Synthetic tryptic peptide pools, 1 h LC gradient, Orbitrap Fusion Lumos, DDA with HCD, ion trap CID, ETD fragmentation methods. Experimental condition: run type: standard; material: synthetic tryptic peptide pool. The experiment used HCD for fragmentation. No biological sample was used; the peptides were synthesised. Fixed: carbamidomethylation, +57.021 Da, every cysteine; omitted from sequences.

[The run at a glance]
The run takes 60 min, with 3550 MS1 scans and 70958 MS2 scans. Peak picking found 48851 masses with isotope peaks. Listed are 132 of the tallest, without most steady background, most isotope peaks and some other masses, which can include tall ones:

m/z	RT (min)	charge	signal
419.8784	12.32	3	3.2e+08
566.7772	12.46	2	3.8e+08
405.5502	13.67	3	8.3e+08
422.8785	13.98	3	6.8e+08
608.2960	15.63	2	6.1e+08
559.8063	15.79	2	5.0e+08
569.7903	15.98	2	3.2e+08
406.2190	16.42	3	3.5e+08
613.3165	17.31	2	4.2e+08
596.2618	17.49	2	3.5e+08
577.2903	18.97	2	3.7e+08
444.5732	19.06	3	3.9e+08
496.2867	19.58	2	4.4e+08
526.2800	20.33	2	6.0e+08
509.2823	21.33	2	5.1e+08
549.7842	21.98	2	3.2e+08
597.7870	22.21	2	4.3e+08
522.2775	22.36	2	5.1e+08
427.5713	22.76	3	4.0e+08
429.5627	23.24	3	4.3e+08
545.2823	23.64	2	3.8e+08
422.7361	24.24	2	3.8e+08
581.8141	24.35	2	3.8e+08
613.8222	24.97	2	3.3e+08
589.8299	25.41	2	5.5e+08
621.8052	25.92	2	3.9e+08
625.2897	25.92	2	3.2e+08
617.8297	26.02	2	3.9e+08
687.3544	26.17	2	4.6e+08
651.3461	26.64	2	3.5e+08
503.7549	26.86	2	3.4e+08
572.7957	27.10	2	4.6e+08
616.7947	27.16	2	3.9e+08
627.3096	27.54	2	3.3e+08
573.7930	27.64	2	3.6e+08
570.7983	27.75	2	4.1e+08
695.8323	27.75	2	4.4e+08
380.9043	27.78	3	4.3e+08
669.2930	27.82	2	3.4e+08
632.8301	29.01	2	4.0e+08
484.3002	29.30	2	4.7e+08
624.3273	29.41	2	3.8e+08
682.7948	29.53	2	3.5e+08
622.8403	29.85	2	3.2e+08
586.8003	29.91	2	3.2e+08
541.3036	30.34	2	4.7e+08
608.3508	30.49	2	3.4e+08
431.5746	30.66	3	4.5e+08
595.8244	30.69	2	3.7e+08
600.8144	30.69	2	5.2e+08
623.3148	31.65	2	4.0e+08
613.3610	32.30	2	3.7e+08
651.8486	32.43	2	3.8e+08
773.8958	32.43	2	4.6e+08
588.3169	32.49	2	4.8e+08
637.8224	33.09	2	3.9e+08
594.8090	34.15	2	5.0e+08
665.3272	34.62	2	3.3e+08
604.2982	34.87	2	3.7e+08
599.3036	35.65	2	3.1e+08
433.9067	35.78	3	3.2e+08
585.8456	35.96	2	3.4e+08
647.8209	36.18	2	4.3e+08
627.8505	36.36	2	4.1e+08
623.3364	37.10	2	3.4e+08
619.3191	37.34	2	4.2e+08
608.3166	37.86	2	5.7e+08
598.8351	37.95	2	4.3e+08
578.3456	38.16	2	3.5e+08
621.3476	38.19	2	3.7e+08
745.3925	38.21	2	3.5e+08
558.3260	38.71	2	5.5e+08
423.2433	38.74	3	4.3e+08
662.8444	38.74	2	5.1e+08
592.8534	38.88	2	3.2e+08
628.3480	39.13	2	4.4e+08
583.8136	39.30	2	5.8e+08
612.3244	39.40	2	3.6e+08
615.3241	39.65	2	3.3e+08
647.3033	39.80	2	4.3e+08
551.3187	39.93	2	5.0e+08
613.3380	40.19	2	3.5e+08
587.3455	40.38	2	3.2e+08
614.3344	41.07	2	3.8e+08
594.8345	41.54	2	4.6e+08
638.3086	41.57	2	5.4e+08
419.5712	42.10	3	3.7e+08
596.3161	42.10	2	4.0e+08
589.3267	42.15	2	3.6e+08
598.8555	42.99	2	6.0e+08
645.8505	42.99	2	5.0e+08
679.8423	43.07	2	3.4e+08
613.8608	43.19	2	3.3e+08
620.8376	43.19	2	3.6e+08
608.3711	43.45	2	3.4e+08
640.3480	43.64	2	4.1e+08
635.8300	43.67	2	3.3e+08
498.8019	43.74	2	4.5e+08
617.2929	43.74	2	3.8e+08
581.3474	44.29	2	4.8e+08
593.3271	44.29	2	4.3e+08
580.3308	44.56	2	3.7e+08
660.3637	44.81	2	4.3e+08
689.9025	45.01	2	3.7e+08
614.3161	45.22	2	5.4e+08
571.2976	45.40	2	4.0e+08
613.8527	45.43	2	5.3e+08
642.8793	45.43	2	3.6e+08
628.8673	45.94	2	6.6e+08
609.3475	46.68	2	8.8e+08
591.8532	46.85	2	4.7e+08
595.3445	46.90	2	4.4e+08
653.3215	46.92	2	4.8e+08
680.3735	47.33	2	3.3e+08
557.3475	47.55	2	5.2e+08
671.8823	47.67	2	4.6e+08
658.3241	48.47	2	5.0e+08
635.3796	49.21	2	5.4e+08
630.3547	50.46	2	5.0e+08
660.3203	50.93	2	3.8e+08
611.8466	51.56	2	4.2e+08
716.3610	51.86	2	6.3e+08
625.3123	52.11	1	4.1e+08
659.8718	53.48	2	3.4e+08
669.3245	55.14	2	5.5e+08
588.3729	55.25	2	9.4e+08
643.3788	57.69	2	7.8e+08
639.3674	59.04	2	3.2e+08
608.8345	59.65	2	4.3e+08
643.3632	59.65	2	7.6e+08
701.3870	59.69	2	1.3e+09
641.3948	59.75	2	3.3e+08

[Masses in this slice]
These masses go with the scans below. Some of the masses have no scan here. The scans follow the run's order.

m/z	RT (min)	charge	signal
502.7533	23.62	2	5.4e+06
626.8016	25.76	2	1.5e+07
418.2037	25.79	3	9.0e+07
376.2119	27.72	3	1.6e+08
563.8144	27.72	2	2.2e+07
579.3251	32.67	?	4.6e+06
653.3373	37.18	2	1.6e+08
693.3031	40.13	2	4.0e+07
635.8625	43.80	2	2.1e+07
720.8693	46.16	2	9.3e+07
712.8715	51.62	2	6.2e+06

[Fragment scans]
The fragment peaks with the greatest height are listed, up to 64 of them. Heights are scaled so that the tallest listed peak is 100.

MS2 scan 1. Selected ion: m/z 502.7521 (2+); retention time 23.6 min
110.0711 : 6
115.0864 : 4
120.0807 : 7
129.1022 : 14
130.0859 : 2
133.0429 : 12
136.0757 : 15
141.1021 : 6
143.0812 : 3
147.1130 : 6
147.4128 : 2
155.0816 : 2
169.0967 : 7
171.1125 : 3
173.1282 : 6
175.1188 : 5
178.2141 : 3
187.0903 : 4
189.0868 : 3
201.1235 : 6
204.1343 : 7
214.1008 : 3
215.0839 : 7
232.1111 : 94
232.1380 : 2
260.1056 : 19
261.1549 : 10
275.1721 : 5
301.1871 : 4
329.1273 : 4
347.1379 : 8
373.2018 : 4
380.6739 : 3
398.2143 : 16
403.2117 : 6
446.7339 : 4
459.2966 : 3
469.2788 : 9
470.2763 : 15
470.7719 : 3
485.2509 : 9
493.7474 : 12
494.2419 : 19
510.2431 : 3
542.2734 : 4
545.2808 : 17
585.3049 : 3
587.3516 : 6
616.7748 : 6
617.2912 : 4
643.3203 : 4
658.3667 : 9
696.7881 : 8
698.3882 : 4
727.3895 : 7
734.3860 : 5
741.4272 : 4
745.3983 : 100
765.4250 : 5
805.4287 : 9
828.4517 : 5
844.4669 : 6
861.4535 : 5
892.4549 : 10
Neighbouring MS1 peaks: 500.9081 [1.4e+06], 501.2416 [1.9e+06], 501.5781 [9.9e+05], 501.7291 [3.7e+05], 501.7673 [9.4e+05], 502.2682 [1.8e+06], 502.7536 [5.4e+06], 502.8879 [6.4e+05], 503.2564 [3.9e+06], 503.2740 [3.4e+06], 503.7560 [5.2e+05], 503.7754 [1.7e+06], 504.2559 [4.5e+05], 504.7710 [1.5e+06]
First choice: CVSLFHGGK (99%)
Peak annotations: {"Imm-H": 110.0711, "Imm-F": 120.0807, "y1-H2O": 129.1022, "y1-NH3": 130.0859, "a1": 133.0429, "y1": 147.1130, "internal-SL-CO": 173.1282, "internal-SL": 201.1235, "y2": 204.1343, "a2": 232.1111, "b2": 260.1056, "y3": 261.1549, "b3-H2O": 329.1273, "b3": 347.1379, "y7(2+)": 373.2018, "y4": 398.2143, "internal-SLFH": 485.2509, "precursor-H2O(2+)": 493.7474, "precursor-NH3(2+)": 494.2419, "y5": 545.2808, "y6": 658.3667, "y7-H2O": 727.3895, "y7": 745.3983, "y8": 844.4669}

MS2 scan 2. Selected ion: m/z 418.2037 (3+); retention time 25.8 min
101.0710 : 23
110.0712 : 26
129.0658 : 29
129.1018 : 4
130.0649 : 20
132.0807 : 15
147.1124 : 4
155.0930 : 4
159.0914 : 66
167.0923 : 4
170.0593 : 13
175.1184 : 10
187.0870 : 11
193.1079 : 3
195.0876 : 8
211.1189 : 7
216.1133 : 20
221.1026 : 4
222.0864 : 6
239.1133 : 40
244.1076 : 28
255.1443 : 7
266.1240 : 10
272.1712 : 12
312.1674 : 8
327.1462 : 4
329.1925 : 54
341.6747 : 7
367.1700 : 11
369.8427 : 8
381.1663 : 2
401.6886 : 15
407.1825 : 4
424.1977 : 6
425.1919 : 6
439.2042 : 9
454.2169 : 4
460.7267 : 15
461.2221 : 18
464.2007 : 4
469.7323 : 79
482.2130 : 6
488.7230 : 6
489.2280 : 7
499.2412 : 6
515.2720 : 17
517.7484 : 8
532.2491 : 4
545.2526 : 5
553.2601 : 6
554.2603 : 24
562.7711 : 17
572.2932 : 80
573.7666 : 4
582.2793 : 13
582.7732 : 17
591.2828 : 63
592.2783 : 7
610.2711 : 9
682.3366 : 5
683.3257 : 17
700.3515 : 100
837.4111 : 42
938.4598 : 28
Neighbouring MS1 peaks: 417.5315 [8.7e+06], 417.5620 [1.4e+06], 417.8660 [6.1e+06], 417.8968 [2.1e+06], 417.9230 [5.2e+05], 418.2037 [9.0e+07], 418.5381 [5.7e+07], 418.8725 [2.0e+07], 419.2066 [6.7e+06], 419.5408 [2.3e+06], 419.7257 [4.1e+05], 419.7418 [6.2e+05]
First choice: AGWTHQGWGPR (99%)
Peak annotations: {"a2": 101.0710, "Imm-H": 110.0712, "b2": 129.0658, "Imm-W": 159.0914, "y1": 175.1184, "internal-TH-CO": 211.1189, "internal-GW-CO": 216.1133, "internal-TH-H2O": 221.1026, "internal-TH": 239.1133, "internal-GW": 244.1076, "y2-NH3": 255.1443, "internal-HQ": 266.1240, "y2": 272.1712, "y3-NH3": 312.1674, "y3": 329.1925, "internal-THQ": 367.1700, "internal-WTH-H2O": 407.1825, "internal-THQG": 424.1977, "internal-WTH": 425.1919, "y8-H2O(2+)": 460.7267, "y8-NH3(2+)": 461.2221, "y8(2+)": 469.7323, "b9-H2O(2+)": 482.2130, "y4": 515.2720, "y9-NH3(2+)": 554.2603, "y9(2+)": 562.7711, "y5": 572.2932, "y10-H2O(2+)": 582.2793, "y10-NH3(2+)": 582.7732, "y10(2+)": 591.2828, "y6-NH3": 683.3257, "y6": 700.3515, "y7": 837.4111, "y8": 938.4598}

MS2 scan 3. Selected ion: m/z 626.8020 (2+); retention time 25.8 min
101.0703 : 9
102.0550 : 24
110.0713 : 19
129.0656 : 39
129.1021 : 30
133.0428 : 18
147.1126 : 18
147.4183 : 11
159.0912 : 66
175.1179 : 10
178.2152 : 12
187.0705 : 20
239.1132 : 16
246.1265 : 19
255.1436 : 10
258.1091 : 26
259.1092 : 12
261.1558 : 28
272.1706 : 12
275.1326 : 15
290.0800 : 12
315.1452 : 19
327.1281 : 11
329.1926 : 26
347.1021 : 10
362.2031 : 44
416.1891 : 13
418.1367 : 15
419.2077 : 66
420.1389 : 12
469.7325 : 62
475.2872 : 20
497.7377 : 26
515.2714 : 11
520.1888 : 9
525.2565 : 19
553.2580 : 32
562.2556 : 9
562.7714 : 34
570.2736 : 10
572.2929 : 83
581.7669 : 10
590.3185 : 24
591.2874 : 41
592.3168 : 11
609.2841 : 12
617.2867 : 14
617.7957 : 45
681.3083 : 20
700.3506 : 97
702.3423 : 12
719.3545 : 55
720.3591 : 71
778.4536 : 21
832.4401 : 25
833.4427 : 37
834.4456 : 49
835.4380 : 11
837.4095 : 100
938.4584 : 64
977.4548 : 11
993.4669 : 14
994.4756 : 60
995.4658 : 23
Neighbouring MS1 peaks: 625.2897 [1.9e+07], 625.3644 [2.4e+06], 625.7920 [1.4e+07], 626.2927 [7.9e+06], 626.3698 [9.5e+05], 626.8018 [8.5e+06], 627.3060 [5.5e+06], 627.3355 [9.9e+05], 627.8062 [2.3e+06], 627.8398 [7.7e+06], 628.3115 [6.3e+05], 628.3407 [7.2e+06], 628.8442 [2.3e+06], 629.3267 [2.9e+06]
The same neutral mass as scan 2, in a different charge state and at about the same time. The peaks in common include scan 2's y4, y5, y6, y7, y8, y8(2+), y9(2+) and y10(2+).
First choice: AGWTHQGWGPR (99%)
Peak annotations: {"a2": 101.0703, "Imm-H": 110.0713, "b2": 129.0656, "Imm-W": 159.0912, "y1": 175.1179, "internal-TH": 239.1132, "y2-NH3": 255.1436, "y2": 272.1706, "b3": 315.1452, "y3": 329.1926, "b4": 416.1891, "y7(2+)": 419.2077, "y8(2+)": 469.7325, "y4": 515.2714, "internal-WTHQ": 553.2580, "y9(2+)": 562.7714, "y5": 572.2929, "y10(2+)": 591.2874, "precursor-H2O(2+)": 617.7957, "b6": 681.3083, "y6": 700.3506, "y7": 837.4095, "y8": 938.4584}
Likely interfering peptide: AGECIEDITNK (2+), giving y1 147.1126, b3 258.1091, y2 261.1558, y3 362.2031, b4 418.1367, y4 475.2872, y5 590.3185, y6 719.3545, y7 832.4401

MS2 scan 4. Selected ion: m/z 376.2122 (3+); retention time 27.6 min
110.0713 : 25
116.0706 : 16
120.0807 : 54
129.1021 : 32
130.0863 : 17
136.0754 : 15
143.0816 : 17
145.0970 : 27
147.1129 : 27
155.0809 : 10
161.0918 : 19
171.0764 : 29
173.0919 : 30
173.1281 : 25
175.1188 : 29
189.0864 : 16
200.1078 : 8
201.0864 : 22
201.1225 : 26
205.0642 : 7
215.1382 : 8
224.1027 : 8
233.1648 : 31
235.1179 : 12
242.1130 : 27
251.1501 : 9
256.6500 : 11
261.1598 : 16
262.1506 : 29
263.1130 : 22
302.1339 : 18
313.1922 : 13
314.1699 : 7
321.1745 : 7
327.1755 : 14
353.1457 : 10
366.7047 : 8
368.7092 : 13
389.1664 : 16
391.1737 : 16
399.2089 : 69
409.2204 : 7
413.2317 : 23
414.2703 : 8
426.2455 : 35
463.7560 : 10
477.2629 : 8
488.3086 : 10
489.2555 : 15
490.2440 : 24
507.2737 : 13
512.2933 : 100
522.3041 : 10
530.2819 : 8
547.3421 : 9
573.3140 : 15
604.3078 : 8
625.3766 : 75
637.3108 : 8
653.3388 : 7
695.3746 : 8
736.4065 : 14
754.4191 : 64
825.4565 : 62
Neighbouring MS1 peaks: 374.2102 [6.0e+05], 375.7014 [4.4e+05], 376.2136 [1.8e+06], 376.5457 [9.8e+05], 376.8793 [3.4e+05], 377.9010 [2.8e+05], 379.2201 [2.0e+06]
First choice: ISTAEILHSR (99%)
Peak annotations: {"Imm-H": 110.0713, "internal-TA-CO": 145.0970, "internal-TA-H2O": 155.0809, "internal-ST-CO": 161.0918, "internal-ST-H2O": 171.0764, "internal-TA": 173.0919, "a2": 173.1281, "y1": 175.1188, "internal-ST": 189.0864, "y3(2+)": 200.1078, "internal-AE": 201.0864, "b2": 201.1225, "internal-LH": 251.1501, "y4(2+)": 256.6500, "y2": 262.1506, "internal-TAE": 302.1339, "y5(2+)": 313.1922, "internal-AEI": 314.1699, "y6-H2O(2+)": 368.7092, "internal-STAE": 389.1664, "y3": 399.2089, "y7(2+)": 413.2317, "y8(2+)": 463.7560, "y9(2+)": 507.2737, "y4": 512.2933, "y5": 625.3766, "y6-H2O": 736.4065, "y6": 754.4191, "y7": 825.4565}

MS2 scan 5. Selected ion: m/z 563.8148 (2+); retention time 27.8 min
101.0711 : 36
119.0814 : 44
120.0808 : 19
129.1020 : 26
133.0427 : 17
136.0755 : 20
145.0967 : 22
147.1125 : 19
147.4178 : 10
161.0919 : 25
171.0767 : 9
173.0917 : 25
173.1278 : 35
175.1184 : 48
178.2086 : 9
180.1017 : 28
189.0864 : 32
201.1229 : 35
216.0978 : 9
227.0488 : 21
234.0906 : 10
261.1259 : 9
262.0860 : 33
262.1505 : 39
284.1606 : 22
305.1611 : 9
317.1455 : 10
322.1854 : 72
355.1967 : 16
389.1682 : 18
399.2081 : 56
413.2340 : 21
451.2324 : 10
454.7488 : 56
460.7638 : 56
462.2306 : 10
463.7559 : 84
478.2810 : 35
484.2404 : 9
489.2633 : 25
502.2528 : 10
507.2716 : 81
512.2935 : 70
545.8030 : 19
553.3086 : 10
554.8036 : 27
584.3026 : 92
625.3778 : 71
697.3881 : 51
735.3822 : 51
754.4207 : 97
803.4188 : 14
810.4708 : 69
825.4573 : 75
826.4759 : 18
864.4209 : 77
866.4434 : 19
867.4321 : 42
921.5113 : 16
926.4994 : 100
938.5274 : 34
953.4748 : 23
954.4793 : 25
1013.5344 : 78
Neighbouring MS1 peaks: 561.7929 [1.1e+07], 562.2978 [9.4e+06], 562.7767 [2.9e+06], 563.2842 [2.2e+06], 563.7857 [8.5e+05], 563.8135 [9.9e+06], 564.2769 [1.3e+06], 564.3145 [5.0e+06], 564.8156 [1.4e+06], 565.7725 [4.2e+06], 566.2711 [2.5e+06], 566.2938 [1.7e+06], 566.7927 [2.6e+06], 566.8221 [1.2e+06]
Same neutral mass as scan 4, in a different charge state and at about the same time. Recurring here: that scan's y3, y4, y5, y6, y7, y7(2+), y8(2+) and y9(2+).
First choice: ISTAEILHSR (99%)
Peak annotations: {"internal-TA-CO": 145.0967, "internal-ST-CO": 161.0919, "internal-ST-H2O": 171.0767, "internal-TA": 173.0917, "a2": 173.1278, "y1": 175.1184, "internal-ST": 189.0864, "b2": 201.1229, "y2": 262.1505, "b3-H2O": 284.1606, "b4-H2O": 355.1967, "internal-STAE": 389.1682, "y3": 399.2081, "y7(2+)": 413.2340, "y8-H2O(2+)": 454.7488, "y8(2+)": 463.7559, "b5-H2O": 484.2404, "b5": 502.2528, "y9(2+)": 507.2716, "y4": 512.2935, "precursor-H2O(2+)": 554.8036, "y5": 625.3778, "y6": 754.4207, "y7": 825.4573, "y8": 926.4994, "y9": 1013.5344}

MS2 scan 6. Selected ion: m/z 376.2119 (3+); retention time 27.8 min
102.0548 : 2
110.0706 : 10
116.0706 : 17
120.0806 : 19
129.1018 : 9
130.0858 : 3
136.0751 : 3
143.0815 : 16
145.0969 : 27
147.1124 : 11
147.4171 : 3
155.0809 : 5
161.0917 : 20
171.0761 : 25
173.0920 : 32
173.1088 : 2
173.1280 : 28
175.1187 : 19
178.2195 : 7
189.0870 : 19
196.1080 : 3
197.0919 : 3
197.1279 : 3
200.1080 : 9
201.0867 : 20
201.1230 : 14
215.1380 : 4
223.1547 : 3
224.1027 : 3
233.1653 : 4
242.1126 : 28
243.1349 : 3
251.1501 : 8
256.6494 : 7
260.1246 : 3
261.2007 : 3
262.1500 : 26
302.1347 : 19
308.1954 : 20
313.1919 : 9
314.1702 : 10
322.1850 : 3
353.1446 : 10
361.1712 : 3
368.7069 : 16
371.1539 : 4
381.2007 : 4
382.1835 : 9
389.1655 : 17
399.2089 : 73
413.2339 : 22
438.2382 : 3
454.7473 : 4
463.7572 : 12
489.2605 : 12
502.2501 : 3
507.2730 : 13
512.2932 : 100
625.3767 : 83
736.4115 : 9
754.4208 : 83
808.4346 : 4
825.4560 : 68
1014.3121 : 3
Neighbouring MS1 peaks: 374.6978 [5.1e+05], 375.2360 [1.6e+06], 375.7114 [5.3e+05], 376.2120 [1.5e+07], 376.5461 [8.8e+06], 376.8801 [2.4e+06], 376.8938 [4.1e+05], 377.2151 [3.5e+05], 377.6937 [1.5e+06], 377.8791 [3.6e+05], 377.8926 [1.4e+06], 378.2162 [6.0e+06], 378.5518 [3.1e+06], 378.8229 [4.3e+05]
The same precursor as scan 4 and at about the same time. Recurring here: scan 4's y4(2+), y5, y5(2+), y6, y7, y7(2+), y8(2+) and y9(2+).
First choice: ISTAEILHSR (99%)
Peak annotations: {"Imm-E": 102.0548, "Imm-H": 110.0706, "internal-TA-CO": 145.0969, "internal-TA-H2O": 155.0809, "internal-ST-CO": 161.0917, "internal-ST-H2O": 171.0761, "internal-TA": 173.0920, "a2": 173.1280, "y1": 175.1187, "internal-ST": 189.0870, "y3(2+)": 200.1080, "internal-AE": 201.0867, "b2": 201.1230, "internal-EI-CO": 215.1380, "internal-LH-CO": 223.1547, "internal-STA-H2O": 242.1126, "internal-EI": 243.1349, "internal-LH": 251.1501, "y4(2+)": 256.6494, "internal-STA": 260.1246, "y2": 262.1500, "internal-TAE": 302.1347, "y5(2+)": 313.1919, "internal-AEI": 314.1702, "y6-H2O(2+)": 368.7069, "y3-H2O": 381.2007, "y3-NH3": 382.1835, "internal-STAE": 389.1655, "y3": 399.2089, "y7(2+)": 413.2339, "y8-H2O(2+)": 454.7473, "y8(2+)": 463.7572, "b5": 502.2501, "y9(2+)": 507.2730, "y4": 512.2932, "y5": 625.3767, "y6-H2O": 736.4115, "y6": 754.4208, "y7-NH3": 808.4346, "y7": 825.4560}

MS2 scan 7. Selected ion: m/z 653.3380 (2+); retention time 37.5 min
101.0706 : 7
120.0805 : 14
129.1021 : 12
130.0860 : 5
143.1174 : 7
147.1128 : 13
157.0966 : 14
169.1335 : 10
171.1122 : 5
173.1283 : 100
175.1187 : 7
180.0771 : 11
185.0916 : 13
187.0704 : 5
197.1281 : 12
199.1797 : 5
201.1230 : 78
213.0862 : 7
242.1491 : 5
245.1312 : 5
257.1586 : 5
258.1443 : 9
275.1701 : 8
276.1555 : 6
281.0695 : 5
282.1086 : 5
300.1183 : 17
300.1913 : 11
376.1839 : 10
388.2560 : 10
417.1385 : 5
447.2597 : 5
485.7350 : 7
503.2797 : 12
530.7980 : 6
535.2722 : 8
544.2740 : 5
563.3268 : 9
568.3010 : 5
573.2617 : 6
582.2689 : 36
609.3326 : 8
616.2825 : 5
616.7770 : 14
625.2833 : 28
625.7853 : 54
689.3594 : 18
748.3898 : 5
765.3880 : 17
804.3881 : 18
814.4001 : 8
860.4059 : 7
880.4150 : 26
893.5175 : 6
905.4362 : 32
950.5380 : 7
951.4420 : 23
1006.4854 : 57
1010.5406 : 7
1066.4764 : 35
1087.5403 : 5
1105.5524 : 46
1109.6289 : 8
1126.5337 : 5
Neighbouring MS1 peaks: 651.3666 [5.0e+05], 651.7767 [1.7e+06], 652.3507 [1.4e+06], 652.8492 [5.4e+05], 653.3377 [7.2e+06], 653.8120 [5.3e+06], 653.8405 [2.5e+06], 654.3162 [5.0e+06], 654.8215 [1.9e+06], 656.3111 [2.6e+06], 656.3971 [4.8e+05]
First choice: SIVTTDWDLQK (99%)
Peak annotations: {"Imm-Q": 101.0706, "y1-H2O": 129.1021, "y1-NH3": 130.0860, "y1": 147.1128, "a2": 173.1283, "b2": 201.1230, "internal-LQ": 242.1491, "y2-H2O": 257.1586, "y2-NH3": 258.1443, "y2": 275.1701, "b3": 300.1913, "y3": 388.2560, "internal-DWD": 417.1385, "y4": 503.2797, "y9-H2O(2+)": 544.2740, "y5": 689.3594, "y6": 804.3881, "y7": 905.4362, "y8": 1006.4854, "y9-H2O": 1087.5403, "y9": 1105.5524}

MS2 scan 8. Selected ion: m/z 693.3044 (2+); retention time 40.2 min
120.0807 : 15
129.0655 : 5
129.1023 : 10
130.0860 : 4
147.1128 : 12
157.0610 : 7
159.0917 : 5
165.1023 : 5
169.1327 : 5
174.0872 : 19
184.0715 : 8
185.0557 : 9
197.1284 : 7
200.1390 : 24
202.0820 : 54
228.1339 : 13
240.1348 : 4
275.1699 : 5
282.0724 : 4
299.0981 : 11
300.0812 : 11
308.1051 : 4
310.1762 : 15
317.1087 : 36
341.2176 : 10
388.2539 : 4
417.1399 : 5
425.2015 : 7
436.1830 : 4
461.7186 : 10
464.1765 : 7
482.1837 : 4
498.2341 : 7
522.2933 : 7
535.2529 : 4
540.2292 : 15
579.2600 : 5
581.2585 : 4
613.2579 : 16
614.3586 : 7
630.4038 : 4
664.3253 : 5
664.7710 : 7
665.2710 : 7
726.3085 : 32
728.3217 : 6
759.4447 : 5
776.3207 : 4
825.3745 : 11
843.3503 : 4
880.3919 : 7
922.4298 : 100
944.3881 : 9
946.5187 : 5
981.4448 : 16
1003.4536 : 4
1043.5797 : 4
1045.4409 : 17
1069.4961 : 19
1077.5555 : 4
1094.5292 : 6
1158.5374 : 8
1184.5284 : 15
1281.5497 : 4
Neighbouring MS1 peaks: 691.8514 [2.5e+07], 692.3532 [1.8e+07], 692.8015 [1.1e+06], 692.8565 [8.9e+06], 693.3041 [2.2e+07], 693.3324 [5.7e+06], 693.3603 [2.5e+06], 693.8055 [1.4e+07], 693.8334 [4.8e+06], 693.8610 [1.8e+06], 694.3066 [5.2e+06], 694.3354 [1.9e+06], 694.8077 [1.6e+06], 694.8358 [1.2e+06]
First choice: NSDFPVWDDYK (99%)
Peak annotations: {"Imm-F": 120.0807, "y1-H2O": 129.1023, "y1-NH3": 130.0860, "y1": 147.1128, "Imm-W": 159.0917, "internal-PV-CO": 169.1327, "a2": 174.0872, "b2-H2O": 184.0715, "b2-NH3": 185.0557, "internal-PV": 197.1284, "b2": 202.0820, "b3-H2O": 299.0981, "b3-NH3": 300.0812, "y2": 310.1762, "b3": 317.1087, "internal-WDD": 417.1399, "y3": 425.2015, "a4": 436.1830, "y7(2+)": 461.7186, "b4": 464.1765, "internal-PVWD": 498.2341, "y8(2+)": 535.2529, "y4": 540.2292, "internal-PVWDD": 613.2579, "y5": 726.3085, "internal-PVWDDY": 776.3207, "y6": 825.3745, "y7": 922.4298, "y8": 1069.4961, "y9": 1184.5284}

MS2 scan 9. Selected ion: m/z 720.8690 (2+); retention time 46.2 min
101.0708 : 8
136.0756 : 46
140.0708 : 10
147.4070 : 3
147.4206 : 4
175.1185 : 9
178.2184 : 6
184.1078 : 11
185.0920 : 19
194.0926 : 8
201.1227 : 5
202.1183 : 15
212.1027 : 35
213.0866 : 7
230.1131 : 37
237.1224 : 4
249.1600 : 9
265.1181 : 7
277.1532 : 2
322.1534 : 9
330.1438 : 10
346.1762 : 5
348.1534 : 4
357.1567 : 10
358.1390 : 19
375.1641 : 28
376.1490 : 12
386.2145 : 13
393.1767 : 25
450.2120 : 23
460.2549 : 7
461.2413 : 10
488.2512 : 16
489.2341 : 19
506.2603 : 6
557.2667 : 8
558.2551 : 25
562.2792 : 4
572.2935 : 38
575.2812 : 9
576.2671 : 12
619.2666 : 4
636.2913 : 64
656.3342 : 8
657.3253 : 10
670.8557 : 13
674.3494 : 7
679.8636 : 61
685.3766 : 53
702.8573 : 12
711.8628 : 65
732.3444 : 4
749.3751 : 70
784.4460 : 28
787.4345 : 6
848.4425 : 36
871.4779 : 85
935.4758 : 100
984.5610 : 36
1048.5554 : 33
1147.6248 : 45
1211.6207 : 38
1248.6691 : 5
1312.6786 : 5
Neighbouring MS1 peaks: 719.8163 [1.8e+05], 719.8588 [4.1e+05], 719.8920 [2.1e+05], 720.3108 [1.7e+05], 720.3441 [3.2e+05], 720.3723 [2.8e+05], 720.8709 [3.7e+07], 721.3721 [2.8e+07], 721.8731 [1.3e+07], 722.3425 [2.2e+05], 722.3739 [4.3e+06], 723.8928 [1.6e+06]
First choice: QTYLSVLWQM(+15.99)R (99%)
Peak annotations: {"a1": 101.0708, "Imm-Y": 136.0756, "y1": 175.1185, "internal-LS": 201.1227, "a2": 202.1183, "b2-H2O": 212.1027, "b2-NH3": 213.0866, "b2": 230.1131, "internal-TY-CO": 237.1224, "internal-YL-CO": 249.1600, "internal-TY": 265.1181, "internal-YL": 277.1532, "y2": 322.1534, "b3-H2O": 375.1641, "b3-NH3": 376.1490, "y3-CH4SO": 386.2145, "b3": 393.1767, "y3": 450.2120, "b4-H2O": 488.2512, "b4-NH3": 489.2341, "b4": 506.2603, "y4-CH4SO": 572.2935, "b5-H2O": 575.2812, "b5-NH3": 576.2671, "y4-NH3": 619.2666, "y4": 636.2913, "b6-H2O": 674.3494, "y5-CH4SO": 685.3766, "precursor-H2O(2+)": 711.8628, "y5-NH3": 732.3444, "y5": 749.3751, "y6-CH4SO": 784.4460, "b7-H2O": 787.4345, "y6": 848.4425, "y7-CH4SO": 871.4779, "y7": 935.4758, "y8-CH4SO": 984.5610, "y8": 1048.5554, "y9-CH4SO": 1147.6248, "y9": 1211.6207, "y10-CH4SO": 1248.6691, "y10": 1312.6786}

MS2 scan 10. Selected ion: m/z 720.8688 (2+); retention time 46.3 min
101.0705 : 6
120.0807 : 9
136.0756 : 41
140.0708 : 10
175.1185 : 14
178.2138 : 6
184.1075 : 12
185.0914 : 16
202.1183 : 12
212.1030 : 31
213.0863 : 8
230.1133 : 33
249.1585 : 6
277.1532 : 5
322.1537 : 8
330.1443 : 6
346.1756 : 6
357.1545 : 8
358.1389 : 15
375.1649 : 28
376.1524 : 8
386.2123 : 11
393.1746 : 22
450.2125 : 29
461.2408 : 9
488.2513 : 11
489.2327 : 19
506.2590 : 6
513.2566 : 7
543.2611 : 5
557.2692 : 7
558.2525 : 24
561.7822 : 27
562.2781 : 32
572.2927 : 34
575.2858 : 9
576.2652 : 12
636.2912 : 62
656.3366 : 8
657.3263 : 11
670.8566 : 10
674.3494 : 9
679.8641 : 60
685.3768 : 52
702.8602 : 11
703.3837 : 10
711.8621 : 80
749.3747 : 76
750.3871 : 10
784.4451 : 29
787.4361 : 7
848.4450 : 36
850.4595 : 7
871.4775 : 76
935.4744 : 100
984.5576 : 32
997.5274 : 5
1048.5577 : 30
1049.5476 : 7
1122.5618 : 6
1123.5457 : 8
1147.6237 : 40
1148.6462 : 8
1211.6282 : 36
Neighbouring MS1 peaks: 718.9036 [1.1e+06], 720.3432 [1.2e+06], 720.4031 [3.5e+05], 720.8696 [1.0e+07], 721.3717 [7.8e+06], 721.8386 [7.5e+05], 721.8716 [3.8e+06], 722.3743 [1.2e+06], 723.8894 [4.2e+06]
The same precursor as scan 9 and at about the same time. Shared peaks include scan 9's y2, y3, y4, y5, y6, y7, y8 and y9.
First choice: QTYLSVLWQM(+15.99)R (99%)
Peak annotations: {"a1": 101.0705, "Imm-Y": 136.0756, "y1": 175.1185, "a2": 202.1183, "b2-H2O": 212.1030, "b2-NH3": 213.0863, "b2": 230.1133, "internal-YL-CO": 249.1585, "internal-YL": 277.1532, "y2": 322.1537, "b3-H2O": 375.1649, "b3-NH3": 376.1524, "y3-CH4SO": 386.2123, "b3": 393.1746, "y3": 450.2125, "b4-H2O": 488.2513, "b4-NH3": 489.2327, "b4": 506.2590, "y4-CH4SO": 572.2927, "b5-H2O": 575.2858, "b5-NH3": 576.2652, "y4": 636.2912, "b6-H2O": 674.3494, "y5-CH4SO": 685.3768, "precursor-H2O(2+)": 711.8621, "y5": 749.3747, "y5 13C": 750.3871, "y6-CH4SO": 784.4451, "b7-H2O": 787.4361, "y6": 848.4450, "y7-CH4SO": 871.4775, "y7": 935.4744, "y8-CH4SO": 984.5576, "y8": 1048.5577, "y8 13C": 1049.5476, "y9-CH4SO": 1147.6237, "y9-CH4SO 13C": 1148.6462, "y9": 1211.6282}

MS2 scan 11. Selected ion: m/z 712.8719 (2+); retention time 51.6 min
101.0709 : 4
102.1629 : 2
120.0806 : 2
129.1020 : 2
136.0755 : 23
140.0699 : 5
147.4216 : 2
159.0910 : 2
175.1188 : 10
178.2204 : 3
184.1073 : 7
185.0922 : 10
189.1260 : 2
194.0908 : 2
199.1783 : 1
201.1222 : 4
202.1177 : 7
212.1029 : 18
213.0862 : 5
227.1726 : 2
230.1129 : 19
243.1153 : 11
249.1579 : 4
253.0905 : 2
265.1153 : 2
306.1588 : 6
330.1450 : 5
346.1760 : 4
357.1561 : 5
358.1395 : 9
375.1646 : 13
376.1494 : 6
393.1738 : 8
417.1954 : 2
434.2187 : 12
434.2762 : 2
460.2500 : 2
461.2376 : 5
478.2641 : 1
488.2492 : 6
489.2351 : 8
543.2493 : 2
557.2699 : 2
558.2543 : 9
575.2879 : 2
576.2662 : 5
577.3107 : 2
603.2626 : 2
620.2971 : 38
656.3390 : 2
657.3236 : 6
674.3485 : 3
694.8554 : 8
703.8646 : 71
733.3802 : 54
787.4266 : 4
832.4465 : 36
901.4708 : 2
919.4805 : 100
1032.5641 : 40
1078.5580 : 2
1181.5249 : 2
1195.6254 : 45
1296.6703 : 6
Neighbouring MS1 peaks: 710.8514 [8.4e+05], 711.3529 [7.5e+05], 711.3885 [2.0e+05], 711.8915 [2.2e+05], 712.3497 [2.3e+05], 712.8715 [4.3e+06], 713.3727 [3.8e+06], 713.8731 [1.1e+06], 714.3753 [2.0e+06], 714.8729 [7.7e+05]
Relative to scan 10, this peptide measures about 15.99 Da lighter. Shared peaks include scan 10's b2, b3 and y1. Shifted by that mass: scan 10's y2 to 306.1588, y3 to 434.2187, y4 to 620.2971, y5 to 733.3802, y6 to 832.4465.
First choice: QTYLSVLWQMR (99%)
Peak annotations: {"a1": 101.0709, "Imm-Y": 136.0755, "Imm-W": 159.0910, "y1": 175.1188, "internal-LS": 201.1222, "a2": 202.1177, "b2-H2O": 212.1029, "b2-NH3": 213.0862, "b2": 230.1129, "internal-TY": 265.1153, "y2": 306.1588, "b3-H2O": 375.1646, "b3-NH3": 376.1494, "b3": 393.1738, "y3-NH3": 417.1954, "y3": 434.2187, "b4-H2O": 488.2492, "b4-NH3": 489.2351, "b5-NH3": 576.2662, "y4": 620.2971, "b6-H2O": 674.3485, "precursor-H2O(2+)": 703.8646, "y5": 733.3802, "b7-H2O": 787.4266, "y6": 832.4465, "y7-H2O": 901.4708, "y7": 919.4805, "y8": 1032.5641, "y9": 1195.6254, "y10": 1296.6703}

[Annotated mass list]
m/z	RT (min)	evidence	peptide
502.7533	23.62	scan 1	CVSLFHGGK
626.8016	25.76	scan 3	AGWTHQGWGPR
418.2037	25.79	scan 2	AGWTHQGWGPR
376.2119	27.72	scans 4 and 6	ISTAEILHSR
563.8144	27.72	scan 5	ISTAEILHSR
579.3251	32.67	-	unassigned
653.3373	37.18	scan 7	SIVTTDWDLQK
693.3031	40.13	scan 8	NSDFPVWDDYK
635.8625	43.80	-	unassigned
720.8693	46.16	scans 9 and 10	QTYLSVLWQM(+15.99)R
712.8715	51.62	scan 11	QTYLSVLWQMR